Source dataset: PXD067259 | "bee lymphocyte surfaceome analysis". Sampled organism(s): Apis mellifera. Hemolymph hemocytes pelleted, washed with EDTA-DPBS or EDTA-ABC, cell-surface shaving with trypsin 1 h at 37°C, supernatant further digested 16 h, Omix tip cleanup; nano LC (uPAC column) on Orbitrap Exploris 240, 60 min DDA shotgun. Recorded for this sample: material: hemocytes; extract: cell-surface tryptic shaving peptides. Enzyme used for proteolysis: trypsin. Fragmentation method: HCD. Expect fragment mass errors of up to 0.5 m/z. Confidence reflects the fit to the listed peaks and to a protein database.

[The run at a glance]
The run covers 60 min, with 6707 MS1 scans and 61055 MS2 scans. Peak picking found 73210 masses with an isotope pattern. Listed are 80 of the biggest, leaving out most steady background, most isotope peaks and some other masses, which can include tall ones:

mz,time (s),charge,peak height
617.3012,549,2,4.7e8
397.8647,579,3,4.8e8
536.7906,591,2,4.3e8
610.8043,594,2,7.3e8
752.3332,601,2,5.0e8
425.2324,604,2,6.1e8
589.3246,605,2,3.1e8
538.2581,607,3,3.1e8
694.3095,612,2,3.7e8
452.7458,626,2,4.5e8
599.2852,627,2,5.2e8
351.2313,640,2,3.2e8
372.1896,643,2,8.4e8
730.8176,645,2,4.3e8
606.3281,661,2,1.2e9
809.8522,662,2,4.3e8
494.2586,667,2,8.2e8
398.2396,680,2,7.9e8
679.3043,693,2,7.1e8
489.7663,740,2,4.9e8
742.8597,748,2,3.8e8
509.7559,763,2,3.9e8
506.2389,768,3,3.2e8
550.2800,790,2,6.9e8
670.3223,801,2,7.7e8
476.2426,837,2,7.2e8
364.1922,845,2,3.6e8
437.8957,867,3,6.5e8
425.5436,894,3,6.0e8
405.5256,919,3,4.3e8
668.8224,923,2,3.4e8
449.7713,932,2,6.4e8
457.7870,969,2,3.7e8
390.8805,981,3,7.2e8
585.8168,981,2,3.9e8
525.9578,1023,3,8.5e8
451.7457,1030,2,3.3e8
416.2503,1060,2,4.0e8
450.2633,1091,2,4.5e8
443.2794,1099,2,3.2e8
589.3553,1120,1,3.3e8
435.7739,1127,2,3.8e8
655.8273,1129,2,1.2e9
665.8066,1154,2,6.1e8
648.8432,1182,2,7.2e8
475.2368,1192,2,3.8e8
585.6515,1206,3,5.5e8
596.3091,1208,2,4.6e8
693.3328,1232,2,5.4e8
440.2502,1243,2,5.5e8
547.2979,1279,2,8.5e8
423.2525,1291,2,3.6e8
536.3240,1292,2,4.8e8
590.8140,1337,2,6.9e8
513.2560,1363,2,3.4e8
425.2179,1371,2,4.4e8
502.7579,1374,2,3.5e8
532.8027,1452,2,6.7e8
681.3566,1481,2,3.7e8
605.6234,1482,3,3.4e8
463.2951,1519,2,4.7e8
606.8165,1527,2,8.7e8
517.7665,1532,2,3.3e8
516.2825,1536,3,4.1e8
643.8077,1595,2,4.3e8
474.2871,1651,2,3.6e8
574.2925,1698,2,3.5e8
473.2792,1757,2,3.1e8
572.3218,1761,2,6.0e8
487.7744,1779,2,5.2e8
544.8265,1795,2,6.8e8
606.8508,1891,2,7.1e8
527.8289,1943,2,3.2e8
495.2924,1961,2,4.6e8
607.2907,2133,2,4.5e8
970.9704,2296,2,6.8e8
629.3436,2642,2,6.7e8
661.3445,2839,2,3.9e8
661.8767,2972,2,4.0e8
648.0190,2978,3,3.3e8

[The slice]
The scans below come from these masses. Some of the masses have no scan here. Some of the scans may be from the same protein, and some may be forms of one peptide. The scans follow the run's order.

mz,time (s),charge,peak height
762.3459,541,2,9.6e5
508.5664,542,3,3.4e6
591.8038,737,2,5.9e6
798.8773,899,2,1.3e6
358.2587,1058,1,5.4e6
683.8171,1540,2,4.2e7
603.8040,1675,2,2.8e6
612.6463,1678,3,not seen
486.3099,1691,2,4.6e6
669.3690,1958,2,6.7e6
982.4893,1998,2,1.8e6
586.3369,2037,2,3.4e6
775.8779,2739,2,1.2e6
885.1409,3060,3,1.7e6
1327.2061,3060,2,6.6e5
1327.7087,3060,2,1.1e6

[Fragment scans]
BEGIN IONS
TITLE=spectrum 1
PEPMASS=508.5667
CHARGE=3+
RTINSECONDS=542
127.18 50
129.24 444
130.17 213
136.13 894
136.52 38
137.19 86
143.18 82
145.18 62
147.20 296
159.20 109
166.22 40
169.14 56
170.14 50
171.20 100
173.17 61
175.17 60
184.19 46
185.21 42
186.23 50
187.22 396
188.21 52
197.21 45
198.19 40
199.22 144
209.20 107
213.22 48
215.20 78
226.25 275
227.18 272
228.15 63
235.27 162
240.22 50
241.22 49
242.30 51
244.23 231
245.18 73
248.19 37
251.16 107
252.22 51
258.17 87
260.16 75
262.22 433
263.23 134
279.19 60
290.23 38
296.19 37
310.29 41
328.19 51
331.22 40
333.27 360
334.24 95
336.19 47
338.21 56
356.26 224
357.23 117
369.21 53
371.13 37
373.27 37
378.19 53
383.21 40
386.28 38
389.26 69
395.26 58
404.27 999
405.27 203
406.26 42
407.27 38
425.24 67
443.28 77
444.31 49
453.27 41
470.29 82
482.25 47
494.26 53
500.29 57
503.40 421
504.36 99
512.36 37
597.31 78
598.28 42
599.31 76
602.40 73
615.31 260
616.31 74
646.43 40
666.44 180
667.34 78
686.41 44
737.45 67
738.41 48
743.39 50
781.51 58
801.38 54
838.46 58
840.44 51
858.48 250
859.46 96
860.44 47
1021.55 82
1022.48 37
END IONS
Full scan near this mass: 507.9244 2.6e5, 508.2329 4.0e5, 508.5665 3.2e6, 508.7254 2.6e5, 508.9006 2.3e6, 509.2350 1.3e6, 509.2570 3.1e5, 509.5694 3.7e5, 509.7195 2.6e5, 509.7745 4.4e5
Plausible peptides:
- DKPEESGDYVAADK 0.99
Annotated peaks:
147.20,y(1)
262.22,y(2)
333.27,y(3)
404.27,y(4)
503.40,y(5)
666.44,y(6)
781.51,y(7)
838.46,y(8)
244.23,b(2)
171.20,b(3)++
470.29,b(4)
599.31,b(5)
686.41,b(6)
743.39,b(7)
858.48,b(8)
1021.55,b(9)
129.24,y(1)-H2O
386.28,y(4)-H2O
226.25,b(2)-H2O
453.27,b(4)-NH3
840.44,b(8)-H2O
136.13,Y immonium
405.27,y(4) isotope
504.36,y(5) isotope
667.34,y(6) isotope
859.46,b(8) isotope
1022.48,b(9) isotope

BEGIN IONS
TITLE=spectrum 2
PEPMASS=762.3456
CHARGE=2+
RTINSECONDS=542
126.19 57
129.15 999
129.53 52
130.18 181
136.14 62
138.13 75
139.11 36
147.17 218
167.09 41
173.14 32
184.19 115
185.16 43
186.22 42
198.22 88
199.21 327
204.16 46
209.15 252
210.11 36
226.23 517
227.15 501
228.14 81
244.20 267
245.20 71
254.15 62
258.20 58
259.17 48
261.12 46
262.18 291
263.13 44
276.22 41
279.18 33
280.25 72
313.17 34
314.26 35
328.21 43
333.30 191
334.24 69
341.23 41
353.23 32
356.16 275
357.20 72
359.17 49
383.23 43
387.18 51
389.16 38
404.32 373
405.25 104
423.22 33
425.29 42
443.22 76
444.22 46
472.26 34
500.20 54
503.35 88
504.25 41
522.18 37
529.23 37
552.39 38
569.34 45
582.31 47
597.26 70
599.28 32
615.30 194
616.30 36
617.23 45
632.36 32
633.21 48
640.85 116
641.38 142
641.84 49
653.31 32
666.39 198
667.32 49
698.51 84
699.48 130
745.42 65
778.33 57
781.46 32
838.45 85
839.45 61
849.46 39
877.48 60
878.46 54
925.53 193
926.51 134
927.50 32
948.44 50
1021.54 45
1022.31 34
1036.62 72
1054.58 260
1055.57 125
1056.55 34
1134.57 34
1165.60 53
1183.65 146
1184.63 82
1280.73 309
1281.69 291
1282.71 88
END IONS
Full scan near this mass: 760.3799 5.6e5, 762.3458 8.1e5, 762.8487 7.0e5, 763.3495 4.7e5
The same neutral mass as scan 1, at another charge and at about the same time. The peaks in common include scan 1's y(1), y(2), y(3), y(4), y(5), y(6), y(7) and y(8).
Plausible peptides:
- DKPEESGDYVAADK 0.99
Annotated peaks:
147.17,y(1)
262.18,y(2)
333.30,y(3)
404.32,y(4)
503.35,y(5)
666.39,y(6)
781.46,y(7)
838.45,y(8)
925.53,y(9)
1054.58,y(10)
1183.65,y(11)
1280.73,y(12)
640.85,y(12)++
244.20,b(2)
341.23,b(3)
599.28,b(5)
1021.54,b(9)
129.15,y(1)-H2O
1036.62,y(10)-H2O
1165.60,y(11)-H2O
226.23,b(2)-H2O
582.31,b(5)-NH3
136.14,Y immonium
405.25,y(4) isotope
667.32,y(6) isotope
926.51,y(9) isotope
1055.57,y(10) isotope
1184.63,y(11) isotope
1281.69,y(12) isotope

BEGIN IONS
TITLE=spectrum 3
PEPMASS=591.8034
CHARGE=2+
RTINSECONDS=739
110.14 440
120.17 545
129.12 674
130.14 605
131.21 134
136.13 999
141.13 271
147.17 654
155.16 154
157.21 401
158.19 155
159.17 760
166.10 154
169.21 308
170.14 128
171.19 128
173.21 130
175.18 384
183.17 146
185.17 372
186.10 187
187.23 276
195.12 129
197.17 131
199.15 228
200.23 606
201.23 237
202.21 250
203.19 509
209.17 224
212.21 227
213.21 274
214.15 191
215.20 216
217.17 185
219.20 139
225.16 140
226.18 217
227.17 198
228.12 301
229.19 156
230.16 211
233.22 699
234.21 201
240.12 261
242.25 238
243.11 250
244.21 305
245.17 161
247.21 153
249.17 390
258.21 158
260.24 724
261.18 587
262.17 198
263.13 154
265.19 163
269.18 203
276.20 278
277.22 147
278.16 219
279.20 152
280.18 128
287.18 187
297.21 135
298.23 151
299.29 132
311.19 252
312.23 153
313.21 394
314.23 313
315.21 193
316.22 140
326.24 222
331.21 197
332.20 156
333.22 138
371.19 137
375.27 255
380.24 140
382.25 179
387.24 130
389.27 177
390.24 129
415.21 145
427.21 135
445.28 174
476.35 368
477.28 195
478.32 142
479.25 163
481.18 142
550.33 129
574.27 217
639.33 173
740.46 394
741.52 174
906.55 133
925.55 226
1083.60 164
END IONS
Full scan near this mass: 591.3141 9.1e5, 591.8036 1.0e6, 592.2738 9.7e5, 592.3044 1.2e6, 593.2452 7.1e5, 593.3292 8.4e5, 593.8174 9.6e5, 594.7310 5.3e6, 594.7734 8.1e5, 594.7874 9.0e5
Plausible peptides:
- VGTGQTYTDLK 0.99
Annotated peaks:
147.17,y(1)
260.24,y(2)
375.27,y(3)
476.35,y(4)
639.33,y(5)
740.46,y(6)
925.55,y(8)
1083.60,y(10)
157.21,b(2)
258.21,b(3)
315.21,b(4)
242.25,y(2)-H2O
240.12,b(3)-H2O
297.21,b(4)-H2O
230.16,a(3)
129.12,a(2) or y(1)-H2O
136.13,Y immonium
741.52,y(6) isotope

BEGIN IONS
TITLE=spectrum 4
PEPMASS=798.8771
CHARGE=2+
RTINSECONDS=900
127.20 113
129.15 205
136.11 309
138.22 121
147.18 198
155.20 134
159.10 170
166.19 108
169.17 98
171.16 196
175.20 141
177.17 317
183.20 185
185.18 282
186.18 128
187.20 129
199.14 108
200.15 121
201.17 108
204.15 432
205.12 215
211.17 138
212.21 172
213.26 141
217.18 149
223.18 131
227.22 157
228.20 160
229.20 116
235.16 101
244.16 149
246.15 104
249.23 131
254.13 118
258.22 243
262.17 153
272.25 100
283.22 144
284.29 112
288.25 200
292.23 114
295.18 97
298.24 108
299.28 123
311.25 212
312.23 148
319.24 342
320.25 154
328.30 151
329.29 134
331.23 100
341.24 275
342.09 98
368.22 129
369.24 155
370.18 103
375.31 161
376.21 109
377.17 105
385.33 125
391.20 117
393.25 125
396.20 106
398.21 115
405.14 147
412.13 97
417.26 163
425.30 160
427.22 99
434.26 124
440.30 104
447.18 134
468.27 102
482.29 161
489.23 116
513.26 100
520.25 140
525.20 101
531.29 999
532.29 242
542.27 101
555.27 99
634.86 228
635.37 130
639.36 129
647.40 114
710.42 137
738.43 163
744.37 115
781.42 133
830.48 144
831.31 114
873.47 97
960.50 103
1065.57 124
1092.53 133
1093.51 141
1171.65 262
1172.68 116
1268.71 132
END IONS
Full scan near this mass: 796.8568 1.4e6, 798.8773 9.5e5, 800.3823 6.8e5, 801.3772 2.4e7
Plausible peptides:
- ASLGPPNSENVPDDGK 0.99
Annotated peaks:
147.18,y(1)
204.15,y(2)
319.24,y(3)
434.26,y(4)
531.29,y(5)
744.37,y(7)
873.47,y(8)
960.50,y(9)
1171.65,y(11)
1268.71,y(12)
634.86,y(12)++
159.10,b(2)
272.25,b(3)
129.15,y(1)-H2O
187.20,y(2)-NH3
417.26,y(4)-NH3
513.26,y(5)-H2O
254.13,b(3)-H2O
311.25,b(4)-H2O
244.16,a(3)
532.29,y(5) isotope
1172.68,y(11) isotope

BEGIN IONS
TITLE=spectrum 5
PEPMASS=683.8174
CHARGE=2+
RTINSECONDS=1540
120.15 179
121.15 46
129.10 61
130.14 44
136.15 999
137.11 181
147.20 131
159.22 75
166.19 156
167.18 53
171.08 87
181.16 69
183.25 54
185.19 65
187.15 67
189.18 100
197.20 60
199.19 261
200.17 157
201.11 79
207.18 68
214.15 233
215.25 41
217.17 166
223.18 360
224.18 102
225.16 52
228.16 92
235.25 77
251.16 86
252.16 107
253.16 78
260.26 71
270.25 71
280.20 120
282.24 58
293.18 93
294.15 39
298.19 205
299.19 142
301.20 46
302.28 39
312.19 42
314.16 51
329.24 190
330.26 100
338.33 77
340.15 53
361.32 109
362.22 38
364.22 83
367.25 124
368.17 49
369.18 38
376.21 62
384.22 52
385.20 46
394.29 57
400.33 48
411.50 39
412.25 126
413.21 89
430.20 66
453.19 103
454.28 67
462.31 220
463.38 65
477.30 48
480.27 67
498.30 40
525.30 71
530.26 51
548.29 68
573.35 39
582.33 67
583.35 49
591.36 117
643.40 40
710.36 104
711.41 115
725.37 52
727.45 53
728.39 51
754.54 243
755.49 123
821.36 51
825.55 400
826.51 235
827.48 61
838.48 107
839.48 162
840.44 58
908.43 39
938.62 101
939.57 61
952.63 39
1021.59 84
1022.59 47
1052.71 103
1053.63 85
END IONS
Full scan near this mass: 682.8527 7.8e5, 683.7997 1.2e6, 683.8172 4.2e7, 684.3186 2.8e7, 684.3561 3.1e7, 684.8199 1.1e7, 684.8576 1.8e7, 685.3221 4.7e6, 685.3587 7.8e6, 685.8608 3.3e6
Plausible peptides: no peptide assigned

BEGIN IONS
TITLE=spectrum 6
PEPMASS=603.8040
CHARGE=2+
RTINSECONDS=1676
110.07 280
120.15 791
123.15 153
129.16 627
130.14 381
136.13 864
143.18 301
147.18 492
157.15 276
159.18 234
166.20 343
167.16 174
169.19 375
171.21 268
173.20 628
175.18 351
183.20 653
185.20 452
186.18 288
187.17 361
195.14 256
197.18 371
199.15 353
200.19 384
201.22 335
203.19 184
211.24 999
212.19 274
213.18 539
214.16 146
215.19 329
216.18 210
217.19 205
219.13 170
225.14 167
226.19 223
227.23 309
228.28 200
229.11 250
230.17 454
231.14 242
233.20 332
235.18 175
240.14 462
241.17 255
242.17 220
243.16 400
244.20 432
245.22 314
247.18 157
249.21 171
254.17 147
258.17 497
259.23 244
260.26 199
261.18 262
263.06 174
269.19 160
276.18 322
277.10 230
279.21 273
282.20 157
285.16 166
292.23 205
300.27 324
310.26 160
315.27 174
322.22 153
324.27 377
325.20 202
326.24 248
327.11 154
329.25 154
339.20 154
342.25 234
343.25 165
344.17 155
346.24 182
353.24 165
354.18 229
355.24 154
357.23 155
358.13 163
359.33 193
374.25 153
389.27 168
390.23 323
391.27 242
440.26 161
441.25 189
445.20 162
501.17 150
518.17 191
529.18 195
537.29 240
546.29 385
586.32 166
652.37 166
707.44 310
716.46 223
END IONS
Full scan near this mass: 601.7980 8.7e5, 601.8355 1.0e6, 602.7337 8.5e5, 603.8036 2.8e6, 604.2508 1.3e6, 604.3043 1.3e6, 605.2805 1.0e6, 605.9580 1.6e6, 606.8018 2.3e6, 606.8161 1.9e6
Plausible peptides:
- QELEGLFNEK 0.99
Annotated peaks:
147.18,y(1)
276.18,y(2)
390.23,y(3)
537.29,y(4)
707.44,y(6)
258.17,b(2)
240.14,b(2)-H2O
353.24,b(3)-H2O
652.37,b(6)-H2O
230.17,a(2)
354.18,b(3)-NH3 or y(6)++
120.15,F immonium

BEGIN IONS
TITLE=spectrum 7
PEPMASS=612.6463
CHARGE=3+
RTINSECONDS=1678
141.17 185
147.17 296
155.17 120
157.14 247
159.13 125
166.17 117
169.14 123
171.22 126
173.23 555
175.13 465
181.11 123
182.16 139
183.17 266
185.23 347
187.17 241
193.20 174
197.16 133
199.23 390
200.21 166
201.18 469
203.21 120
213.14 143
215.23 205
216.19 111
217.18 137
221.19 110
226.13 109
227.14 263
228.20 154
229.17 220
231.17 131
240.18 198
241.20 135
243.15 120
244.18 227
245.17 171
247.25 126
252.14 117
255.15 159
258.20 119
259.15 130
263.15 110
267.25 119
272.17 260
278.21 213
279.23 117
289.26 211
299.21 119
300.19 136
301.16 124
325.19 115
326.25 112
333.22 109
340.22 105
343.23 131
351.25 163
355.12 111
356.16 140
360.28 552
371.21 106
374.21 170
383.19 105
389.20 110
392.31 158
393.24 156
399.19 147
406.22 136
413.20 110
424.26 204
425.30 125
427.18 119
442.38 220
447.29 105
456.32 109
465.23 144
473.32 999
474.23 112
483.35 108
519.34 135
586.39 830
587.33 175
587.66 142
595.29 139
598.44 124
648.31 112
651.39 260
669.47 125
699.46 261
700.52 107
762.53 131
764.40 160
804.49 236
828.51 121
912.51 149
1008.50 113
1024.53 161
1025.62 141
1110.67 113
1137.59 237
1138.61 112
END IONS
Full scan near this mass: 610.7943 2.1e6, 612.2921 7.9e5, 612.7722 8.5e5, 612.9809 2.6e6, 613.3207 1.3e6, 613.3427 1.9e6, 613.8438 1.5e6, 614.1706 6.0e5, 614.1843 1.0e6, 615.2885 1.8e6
Plausible peptides:
- VNHNGEIDEEILIANR 0.99
Annotated peaks:
175.13,y(1)
289.26,y(2)
360.28,y(3)
473.32,y(4)
586.39,y(5)
699.46,y(6)
828.51,y(7)
351.25,b(3)
465.23,b(4)
651.39,b(6)
764.40,b(7)
1008.50,b(9)
1137.59,b(10)
157.14,y(1)-H2O
272.17,y(2)-NH3
343.23,y(3)-NH3
456.32,y(4)-NH3
197.16,b(2)-NH3
333.22,b(3)-H2O
447.29,b(4)-H2O
474.23,y(4) isotope
587.33,y(5) isotope
700.52,y(6) isotope
1138.61,b(10) isotope

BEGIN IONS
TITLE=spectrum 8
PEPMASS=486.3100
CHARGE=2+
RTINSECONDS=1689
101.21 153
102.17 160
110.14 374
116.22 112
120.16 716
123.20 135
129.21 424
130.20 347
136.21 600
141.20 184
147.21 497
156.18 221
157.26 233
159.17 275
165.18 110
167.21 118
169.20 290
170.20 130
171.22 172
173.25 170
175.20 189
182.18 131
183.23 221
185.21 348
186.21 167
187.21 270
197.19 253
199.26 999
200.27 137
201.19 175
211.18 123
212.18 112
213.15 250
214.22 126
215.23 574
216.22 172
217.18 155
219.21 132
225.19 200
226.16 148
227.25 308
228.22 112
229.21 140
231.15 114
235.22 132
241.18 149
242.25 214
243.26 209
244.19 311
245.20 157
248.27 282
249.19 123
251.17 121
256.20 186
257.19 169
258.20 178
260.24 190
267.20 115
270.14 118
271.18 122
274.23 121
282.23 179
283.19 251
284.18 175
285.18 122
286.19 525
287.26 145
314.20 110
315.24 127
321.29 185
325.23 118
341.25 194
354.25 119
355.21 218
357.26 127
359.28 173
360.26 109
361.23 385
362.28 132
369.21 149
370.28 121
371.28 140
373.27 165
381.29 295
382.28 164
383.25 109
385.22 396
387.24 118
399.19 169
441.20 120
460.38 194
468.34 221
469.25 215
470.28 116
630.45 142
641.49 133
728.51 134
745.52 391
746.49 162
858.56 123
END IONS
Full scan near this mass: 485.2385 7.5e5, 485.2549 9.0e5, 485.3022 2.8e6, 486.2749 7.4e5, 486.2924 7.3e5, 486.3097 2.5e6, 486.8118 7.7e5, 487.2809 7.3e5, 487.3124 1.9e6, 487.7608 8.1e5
Plausible peptides:
- IIDGIVLTK 0.99
Annotated peaks:
147.21,y(1)
248.27,y(2)
361.23,y(3)
460.38,y(4)
630.45,y(6)
745.52,y(7)
858.56,y(8)
227.25,b(2)
399.19,b(4)
129.21,y(1)-H2O
728.51,y(7)-NH3
381.29,b(4)-H2O
199.26,a(2)
314.20,a(3)
362.28,y(3) isotope
746.49,y(7) isotope

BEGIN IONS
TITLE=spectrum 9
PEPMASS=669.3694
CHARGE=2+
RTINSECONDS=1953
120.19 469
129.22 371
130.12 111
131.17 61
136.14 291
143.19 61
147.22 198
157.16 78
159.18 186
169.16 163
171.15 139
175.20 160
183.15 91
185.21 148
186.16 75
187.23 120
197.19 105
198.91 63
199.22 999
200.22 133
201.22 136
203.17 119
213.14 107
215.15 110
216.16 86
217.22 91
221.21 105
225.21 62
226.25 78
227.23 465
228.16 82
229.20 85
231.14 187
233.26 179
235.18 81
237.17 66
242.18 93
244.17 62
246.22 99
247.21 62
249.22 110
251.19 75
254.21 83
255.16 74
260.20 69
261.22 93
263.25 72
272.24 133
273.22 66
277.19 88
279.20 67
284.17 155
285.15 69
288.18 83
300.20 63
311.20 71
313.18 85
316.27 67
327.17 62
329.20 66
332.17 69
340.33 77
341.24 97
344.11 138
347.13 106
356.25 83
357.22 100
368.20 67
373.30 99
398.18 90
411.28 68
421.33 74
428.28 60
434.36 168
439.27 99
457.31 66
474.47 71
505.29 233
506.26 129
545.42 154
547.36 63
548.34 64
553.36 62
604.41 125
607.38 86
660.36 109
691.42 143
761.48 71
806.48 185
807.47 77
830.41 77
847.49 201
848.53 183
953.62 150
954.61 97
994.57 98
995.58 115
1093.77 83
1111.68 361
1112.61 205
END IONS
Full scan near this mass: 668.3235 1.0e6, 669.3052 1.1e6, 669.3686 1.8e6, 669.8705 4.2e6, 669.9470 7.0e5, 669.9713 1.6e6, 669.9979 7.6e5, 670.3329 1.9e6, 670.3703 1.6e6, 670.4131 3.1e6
Plausible peptides:
- ILGTFDSVASTVK 0.99
Annotated peaks:
147.22,y(1)
246.22,y(2)
347.13,y(3)
434.36,y(4)
505.29,y(5)
604.41,y(6)
691.42,y(7)
806.48,y(8)
953.62,y(9)
1111.68,y(11)
227.23,b(2)
284.17,b(3)
129.22,y(1)-H2O
229.20,y(2)-NH3
329.20,y(3)-H2O
199.22,a(2)
357.22,a(4)
660.36,prec-H2O++
120.19,F immonium
807.47,y(8) isotope
954.61,y(9) isotope
1112.61,y(11) isotope

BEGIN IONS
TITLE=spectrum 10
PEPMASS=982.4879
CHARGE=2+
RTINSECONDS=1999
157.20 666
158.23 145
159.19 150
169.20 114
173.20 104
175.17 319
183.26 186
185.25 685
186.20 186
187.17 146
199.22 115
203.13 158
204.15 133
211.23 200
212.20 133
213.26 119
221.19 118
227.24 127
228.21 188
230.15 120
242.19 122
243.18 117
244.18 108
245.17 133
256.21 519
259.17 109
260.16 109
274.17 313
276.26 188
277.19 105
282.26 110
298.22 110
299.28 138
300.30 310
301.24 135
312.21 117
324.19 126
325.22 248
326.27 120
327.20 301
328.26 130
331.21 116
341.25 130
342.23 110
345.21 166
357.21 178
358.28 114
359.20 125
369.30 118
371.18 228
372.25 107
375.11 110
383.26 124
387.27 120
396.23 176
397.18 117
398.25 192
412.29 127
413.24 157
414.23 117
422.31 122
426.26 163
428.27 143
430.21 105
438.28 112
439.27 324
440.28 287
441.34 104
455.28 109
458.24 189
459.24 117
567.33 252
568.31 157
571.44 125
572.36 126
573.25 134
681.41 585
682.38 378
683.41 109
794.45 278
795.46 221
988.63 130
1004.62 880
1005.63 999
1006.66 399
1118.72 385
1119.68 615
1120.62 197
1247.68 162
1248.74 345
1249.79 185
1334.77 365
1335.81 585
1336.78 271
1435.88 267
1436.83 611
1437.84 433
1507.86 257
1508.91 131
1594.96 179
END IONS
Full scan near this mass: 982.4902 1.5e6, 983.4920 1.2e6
Plausible peptides:
- ALADSATSENPLLNQYTR 0.99
Annotated peaks:
175.17,y(1)
276.26,y(2)
439.27,y(3)
567.33,y(4)
681.41,y(5)
794.45,y(6)
1004.62,y(8)
1118.72,y(9)
1247.68,y(10)
1334.77,y(11)
1435.88,y(12)
185.25,b(2)
256.21,b(3)
371.18,b(4)
458.24,b(5)
259.17,y(2)-NH3
422.31,y(3)-NH3
1507.86,b(15)-H2O
157.20,a(2)
228.21,a(3)
430.21,a(5)
1508.91,b(15)-H2O isotope

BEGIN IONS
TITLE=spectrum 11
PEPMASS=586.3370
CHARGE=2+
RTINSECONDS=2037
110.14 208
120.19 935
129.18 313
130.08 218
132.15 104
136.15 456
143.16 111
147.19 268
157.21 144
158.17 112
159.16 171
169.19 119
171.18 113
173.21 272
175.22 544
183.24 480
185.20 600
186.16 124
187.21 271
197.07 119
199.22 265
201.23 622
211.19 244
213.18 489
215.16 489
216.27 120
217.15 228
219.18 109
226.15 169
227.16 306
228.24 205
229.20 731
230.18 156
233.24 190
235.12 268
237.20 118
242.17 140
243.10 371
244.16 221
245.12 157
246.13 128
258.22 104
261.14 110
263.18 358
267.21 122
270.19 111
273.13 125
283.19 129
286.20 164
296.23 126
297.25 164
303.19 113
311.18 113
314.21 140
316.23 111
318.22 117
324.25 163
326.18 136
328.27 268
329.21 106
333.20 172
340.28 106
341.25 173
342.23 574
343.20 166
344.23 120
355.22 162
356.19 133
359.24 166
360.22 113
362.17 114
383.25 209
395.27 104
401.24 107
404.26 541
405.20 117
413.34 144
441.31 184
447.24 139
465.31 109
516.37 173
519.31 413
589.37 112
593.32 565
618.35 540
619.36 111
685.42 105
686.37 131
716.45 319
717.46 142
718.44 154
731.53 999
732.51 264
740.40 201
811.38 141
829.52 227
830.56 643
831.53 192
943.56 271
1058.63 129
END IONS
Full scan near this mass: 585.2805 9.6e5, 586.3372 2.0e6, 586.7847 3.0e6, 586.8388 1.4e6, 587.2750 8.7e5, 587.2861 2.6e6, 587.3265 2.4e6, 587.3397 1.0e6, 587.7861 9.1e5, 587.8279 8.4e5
Plausible peptides:
- IDIVLVDTAGR 0.99
Annotated peaks:
175.22,y(1)
303.19,y(3)
404.26,y(4)
519.31,y(5)
618.35,y(6)
731.53,y(7)
830.56,y(8)
943.56,y(9)
1058.63,y(10)
229.20,b(2)
342.23,b(3)
441.31,b(4)
157.21,y(1)-H2O
286.20,y(3)-NH3
211.19,b(2)-H2O
324.25,b(3)-H2O
201.23,a(2)
314.21,a(3)
413.34,a(4)
405.20,y(4) isotope
619.36,y(6) isotope
732.51,y(7) isotope
831.53,y(8) isotope

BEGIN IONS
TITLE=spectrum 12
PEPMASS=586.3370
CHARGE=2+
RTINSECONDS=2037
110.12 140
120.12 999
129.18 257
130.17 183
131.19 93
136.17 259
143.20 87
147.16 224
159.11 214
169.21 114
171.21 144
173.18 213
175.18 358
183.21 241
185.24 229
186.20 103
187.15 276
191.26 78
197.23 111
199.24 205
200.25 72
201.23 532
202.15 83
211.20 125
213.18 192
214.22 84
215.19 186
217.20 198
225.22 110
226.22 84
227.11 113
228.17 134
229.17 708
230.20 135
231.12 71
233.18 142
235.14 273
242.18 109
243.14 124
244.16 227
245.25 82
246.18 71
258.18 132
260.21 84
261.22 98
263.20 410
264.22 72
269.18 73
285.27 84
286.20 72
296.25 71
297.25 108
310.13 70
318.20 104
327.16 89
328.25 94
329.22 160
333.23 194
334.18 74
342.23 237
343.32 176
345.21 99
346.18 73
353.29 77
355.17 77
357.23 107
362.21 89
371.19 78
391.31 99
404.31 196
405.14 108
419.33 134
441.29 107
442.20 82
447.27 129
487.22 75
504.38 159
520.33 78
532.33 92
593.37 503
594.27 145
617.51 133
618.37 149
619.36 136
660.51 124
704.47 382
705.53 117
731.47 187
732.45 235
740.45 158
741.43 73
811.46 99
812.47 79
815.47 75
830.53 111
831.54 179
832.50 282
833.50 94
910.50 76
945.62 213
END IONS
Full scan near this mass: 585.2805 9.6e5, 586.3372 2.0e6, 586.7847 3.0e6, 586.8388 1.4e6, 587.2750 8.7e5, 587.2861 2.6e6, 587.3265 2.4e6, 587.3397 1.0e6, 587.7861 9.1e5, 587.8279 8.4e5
The same precursor as scan 11 and at about the same time. Shared peaks include that scan's b(2), b(3), b(4), y(1), y(4), y(6), y(7) and y(8).
Plausible peptides:
- IDIVLVDTAGR 0.99
Annotated peaks:
175.18,y(1)
404.31,y(4)
618.37,y(6)
731.47,y(7)
830.53,y(8)
229.17,b(2)
342.23,b(3)
441.29,b(4)
215.19,y(2)-NH3
285.27,y(3)-H2O
211.20,b(2)-H2O
201.23,a(2)

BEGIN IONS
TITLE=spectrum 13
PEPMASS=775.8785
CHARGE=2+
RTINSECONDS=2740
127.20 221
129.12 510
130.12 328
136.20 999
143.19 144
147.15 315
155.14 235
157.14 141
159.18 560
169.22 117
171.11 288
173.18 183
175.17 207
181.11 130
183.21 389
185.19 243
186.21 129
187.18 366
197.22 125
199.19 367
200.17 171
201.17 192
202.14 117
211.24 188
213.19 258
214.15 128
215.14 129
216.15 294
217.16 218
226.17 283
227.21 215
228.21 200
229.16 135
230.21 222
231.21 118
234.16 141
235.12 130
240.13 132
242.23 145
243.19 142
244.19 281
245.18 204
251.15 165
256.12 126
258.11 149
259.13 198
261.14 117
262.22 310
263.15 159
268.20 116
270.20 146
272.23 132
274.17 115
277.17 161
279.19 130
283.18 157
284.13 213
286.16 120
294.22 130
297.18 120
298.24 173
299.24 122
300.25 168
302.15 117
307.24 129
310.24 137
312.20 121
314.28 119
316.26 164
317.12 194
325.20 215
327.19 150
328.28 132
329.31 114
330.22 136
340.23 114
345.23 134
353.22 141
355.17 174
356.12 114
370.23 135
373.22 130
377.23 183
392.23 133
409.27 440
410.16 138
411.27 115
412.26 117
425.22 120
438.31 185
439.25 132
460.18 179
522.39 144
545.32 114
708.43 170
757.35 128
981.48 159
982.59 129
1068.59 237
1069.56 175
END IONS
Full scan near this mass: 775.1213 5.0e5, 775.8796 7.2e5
Plausible peptides:
- TNGPLSSADWIFDK 0.99
Annotated peaks:
147.15,y(1)
262.22,y(2)
409.27,y(3)
522.39,y(4)
708.43,y(5)
981.48,y(8)
1068.59,y(9)
216.15,b(2)
370.23,b(4)
129.12,y(1)-H2O
244.19,y(2)-H2O
392.23,y(3)-NH3
199.19,b(2)-NH3
256.12,b(3)-NH3
353.22,b(4)-NH3
159.18,W immonium
410.16,y(3) isotope
1069.56,y(9) isotope

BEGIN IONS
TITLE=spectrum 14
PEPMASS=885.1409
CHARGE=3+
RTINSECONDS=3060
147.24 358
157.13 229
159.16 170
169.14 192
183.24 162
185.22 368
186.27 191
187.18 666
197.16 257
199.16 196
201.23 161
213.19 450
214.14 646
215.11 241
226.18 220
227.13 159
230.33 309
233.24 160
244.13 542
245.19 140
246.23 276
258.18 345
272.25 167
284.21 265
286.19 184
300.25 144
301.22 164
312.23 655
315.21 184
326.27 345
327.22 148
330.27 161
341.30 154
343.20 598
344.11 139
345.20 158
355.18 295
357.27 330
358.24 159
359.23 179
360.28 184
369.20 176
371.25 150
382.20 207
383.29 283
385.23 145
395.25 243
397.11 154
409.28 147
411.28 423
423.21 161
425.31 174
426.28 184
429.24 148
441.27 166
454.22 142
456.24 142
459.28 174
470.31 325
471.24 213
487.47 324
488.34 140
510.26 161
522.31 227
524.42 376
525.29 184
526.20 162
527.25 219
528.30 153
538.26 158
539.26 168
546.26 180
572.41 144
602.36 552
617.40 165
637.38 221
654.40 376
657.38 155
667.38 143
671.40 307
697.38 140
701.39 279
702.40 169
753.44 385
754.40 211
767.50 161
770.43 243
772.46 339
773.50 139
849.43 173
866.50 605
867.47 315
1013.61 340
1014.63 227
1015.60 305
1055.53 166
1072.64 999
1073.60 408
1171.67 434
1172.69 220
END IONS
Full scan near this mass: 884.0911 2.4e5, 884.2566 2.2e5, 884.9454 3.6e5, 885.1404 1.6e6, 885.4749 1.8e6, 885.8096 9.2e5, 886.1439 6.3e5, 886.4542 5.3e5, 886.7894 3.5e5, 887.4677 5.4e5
Plausible peptides:
- VNEPDVVLFVGEALVGNEAVDQLVK 0.99
Annotated peaks:
147.24,y(1)
246.23,y(2)
359.23,y(3)
487.47,y(4)
602.36,y(5)
701.39,y(6)
772.46,y(7)
1015.60,y(9)
1072.64,y(10)
1171.67,y(11)
214.14,b(2)
343.20,b(3)
654.40,b(6)
753.44,b(7)
866.50,b(8)
1013.61,b(9)
341.30,y(3)-H2O
197.16,b(2)-NH3
423.21,b(4)-NH3
538.26,b(5)-NH3
637.38,b(6)-NH3
315.21,a(3)
527.25,a(5)
488.34,y(4) isotope
754.40,b(7) isotope
773.50,y(7) isotope
867.47,b(8) isotope
1014.63,b(9) isotope
1073.60,y(10) isotope
1172.69,y(11) isotope

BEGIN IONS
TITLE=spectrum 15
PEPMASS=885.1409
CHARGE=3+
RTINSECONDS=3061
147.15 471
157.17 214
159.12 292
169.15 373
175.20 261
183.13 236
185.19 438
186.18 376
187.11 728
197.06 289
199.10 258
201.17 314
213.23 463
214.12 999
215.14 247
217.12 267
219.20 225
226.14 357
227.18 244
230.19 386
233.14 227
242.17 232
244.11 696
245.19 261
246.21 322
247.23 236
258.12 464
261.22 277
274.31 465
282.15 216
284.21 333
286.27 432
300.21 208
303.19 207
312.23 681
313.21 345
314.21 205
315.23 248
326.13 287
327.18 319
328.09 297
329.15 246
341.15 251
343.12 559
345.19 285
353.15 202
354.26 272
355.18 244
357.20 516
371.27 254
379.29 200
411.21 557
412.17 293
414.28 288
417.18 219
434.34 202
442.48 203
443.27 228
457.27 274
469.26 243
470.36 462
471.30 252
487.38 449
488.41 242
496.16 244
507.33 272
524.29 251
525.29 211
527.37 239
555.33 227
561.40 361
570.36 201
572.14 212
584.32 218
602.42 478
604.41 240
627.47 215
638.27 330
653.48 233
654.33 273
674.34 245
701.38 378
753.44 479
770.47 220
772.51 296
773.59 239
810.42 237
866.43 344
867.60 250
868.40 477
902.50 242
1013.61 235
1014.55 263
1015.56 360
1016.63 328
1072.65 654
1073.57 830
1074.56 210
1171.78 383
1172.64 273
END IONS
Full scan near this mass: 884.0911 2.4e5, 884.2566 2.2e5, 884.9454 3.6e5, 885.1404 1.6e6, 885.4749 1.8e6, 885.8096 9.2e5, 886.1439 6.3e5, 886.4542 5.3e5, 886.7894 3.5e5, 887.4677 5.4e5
Same precursor as scan 14 and at about the same time. Recurring here: scan 14's y(2), y(4), y(5), y(6), y(7), y(9), y(10) and y(11).
Plausible peptides:
- VNEPDVVLFVGEALVGNEAVDQLVK 0.99
Annotated peaks:
147.15,y(1)
246.21,y(2)
487.38,y(4)
602.42,y(5)
701.38,y(6)
772.51,y(7)
1015.56,y(9)
1072.65,y(10)
1171.78,y(11)
214.12,b(2)
343.12,b(3)
555.33,b(5)
654.33,b(6)
753.44,b(7)
866.43,b(8)
1013.61,b(9)
315.23,a(3)
1172.64,y(11) isotope

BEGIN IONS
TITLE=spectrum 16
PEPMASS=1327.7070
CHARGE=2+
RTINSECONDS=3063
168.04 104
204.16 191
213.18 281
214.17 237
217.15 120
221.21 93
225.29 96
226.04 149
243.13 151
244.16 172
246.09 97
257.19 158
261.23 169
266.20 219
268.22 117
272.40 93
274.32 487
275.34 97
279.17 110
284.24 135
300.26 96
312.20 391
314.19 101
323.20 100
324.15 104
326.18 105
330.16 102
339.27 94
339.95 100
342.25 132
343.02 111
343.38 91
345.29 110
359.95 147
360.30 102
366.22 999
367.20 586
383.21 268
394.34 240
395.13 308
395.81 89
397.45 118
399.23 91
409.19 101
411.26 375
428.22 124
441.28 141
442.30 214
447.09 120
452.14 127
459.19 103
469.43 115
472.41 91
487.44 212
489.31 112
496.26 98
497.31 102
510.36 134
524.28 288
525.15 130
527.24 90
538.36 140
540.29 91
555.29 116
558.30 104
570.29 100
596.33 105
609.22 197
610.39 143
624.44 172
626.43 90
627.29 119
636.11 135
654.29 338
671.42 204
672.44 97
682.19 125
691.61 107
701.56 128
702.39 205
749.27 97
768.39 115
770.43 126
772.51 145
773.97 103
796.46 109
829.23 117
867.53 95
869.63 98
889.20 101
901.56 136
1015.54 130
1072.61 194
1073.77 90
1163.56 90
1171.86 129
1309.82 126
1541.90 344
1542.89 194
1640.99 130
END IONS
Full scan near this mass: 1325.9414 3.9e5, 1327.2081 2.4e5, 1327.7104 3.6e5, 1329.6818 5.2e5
Plausible peptides:
- VNEPDVVLFVGEALVGNEAVDQLVK selected as M+1 0.90
Annotated peaks:
246.09,y(2)
487.44,y(4)
701.56,y(6)
772.51,y(7)
901.56,y(8)
1015.54,y(9)
1072.61,y(10)
1541.90,y(15)
1640.99,y(16)
214.17,b(2)
555.29,b(5)
654.29,b(6)
342.25,y(3)-NH3
326.18,b(3)-NH3
527.24,a(5)
626.43,a(6)
1073.77,y(10) isotope
1542.89,y(15) isotope

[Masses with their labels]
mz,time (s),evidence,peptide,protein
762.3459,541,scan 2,DKPEESGDYVAADK,Signal recognition particle receptor subunit alpha homolog (A0A7M7R8D5)
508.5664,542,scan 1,DKPEESGDYVAADK,Signal recognition particle receptor subunit alpha homolog (A0A7M7R8D5)
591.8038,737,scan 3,VGTGQTYTDLK,Signal recognition particle receptor subunit alpha homolog (A0A7M7R8D5)
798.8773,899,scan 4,ASLGPPNSENVPDDGK,Transcriptional activator protein Pur-beta isoform X1 (A0A7M7GIH1)
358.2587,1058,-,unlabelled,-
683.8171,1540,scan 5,unlabelled,-
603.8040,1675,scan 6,QELEGLFNEK,Kynurenine--oxoglutarate transaminase 3-like (A0A7M7L3I9)
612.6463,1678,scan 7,VNHNGEIDEEILIANR,Signal recognition particle receptor subunit alpha homolog (A0A7M7R8D5)
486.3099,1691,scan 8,IIDGIVLTK,Signal recognition particle receptor subunit alpha homolog (A0A7M7R8D5)
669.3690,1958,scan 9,ILGTFDSVASTVK,Signal recognition particle receptor subunit alpha homolog (A0A7M7R8D5)
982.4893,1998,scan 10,ALADSATSENPLLNQYTR,Kynurenine--oxoglutarate transaminase 3-like (A0A7M7L3I9)
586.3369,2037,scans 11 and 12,IDIVLVDTAGR,Signal recognition particle receptor subunit alpha homolog (A0A7M7R8D5)
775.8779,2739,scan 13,TNGPLSSADWIFDK,Kynurenine--oxoglutarate transaminase 3-like (A0A7M7L3I9)
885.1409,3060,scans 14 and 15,VNEPDVVLFVGEALVGNEAVDQLVK,Signal recognition particle receptor subunit alpha homolog (A0A7M7R8D5)
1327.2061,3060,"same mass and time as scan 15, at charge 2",VNEPDVVLFVGEALVGNEAVDQLVK,Signal recognition particle receptor subunit alpha homolog (A0A7M7R8D5)
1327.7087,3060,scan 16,VNEPDVVLFVGEALVGNEAVDQLVK selected as M+1,Signal recognition particle receptor subunit alpha homolog (A0A7M7R8D5)

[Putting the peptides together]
- Scans 1, 2, 3, 7, 8, 9, 11, 12, 14, 15 and 16: 7 peptides of Signal recognition particle receptor subunit alpha homolog (411542, A0A7M7R8D5). These scans cover residues 179-194, 243-256, 351-363, 491-501, 518-542, 558-566 and 591-601 of its 614 residues.
- Scans 6, 10 and 13: 3 peptides of Kynurenine--oxoglutarate transaminase 3-like (LOC724811, A0A7M7L3I9). These scans cover residues 78-95 and 179-202 of its 449 residues.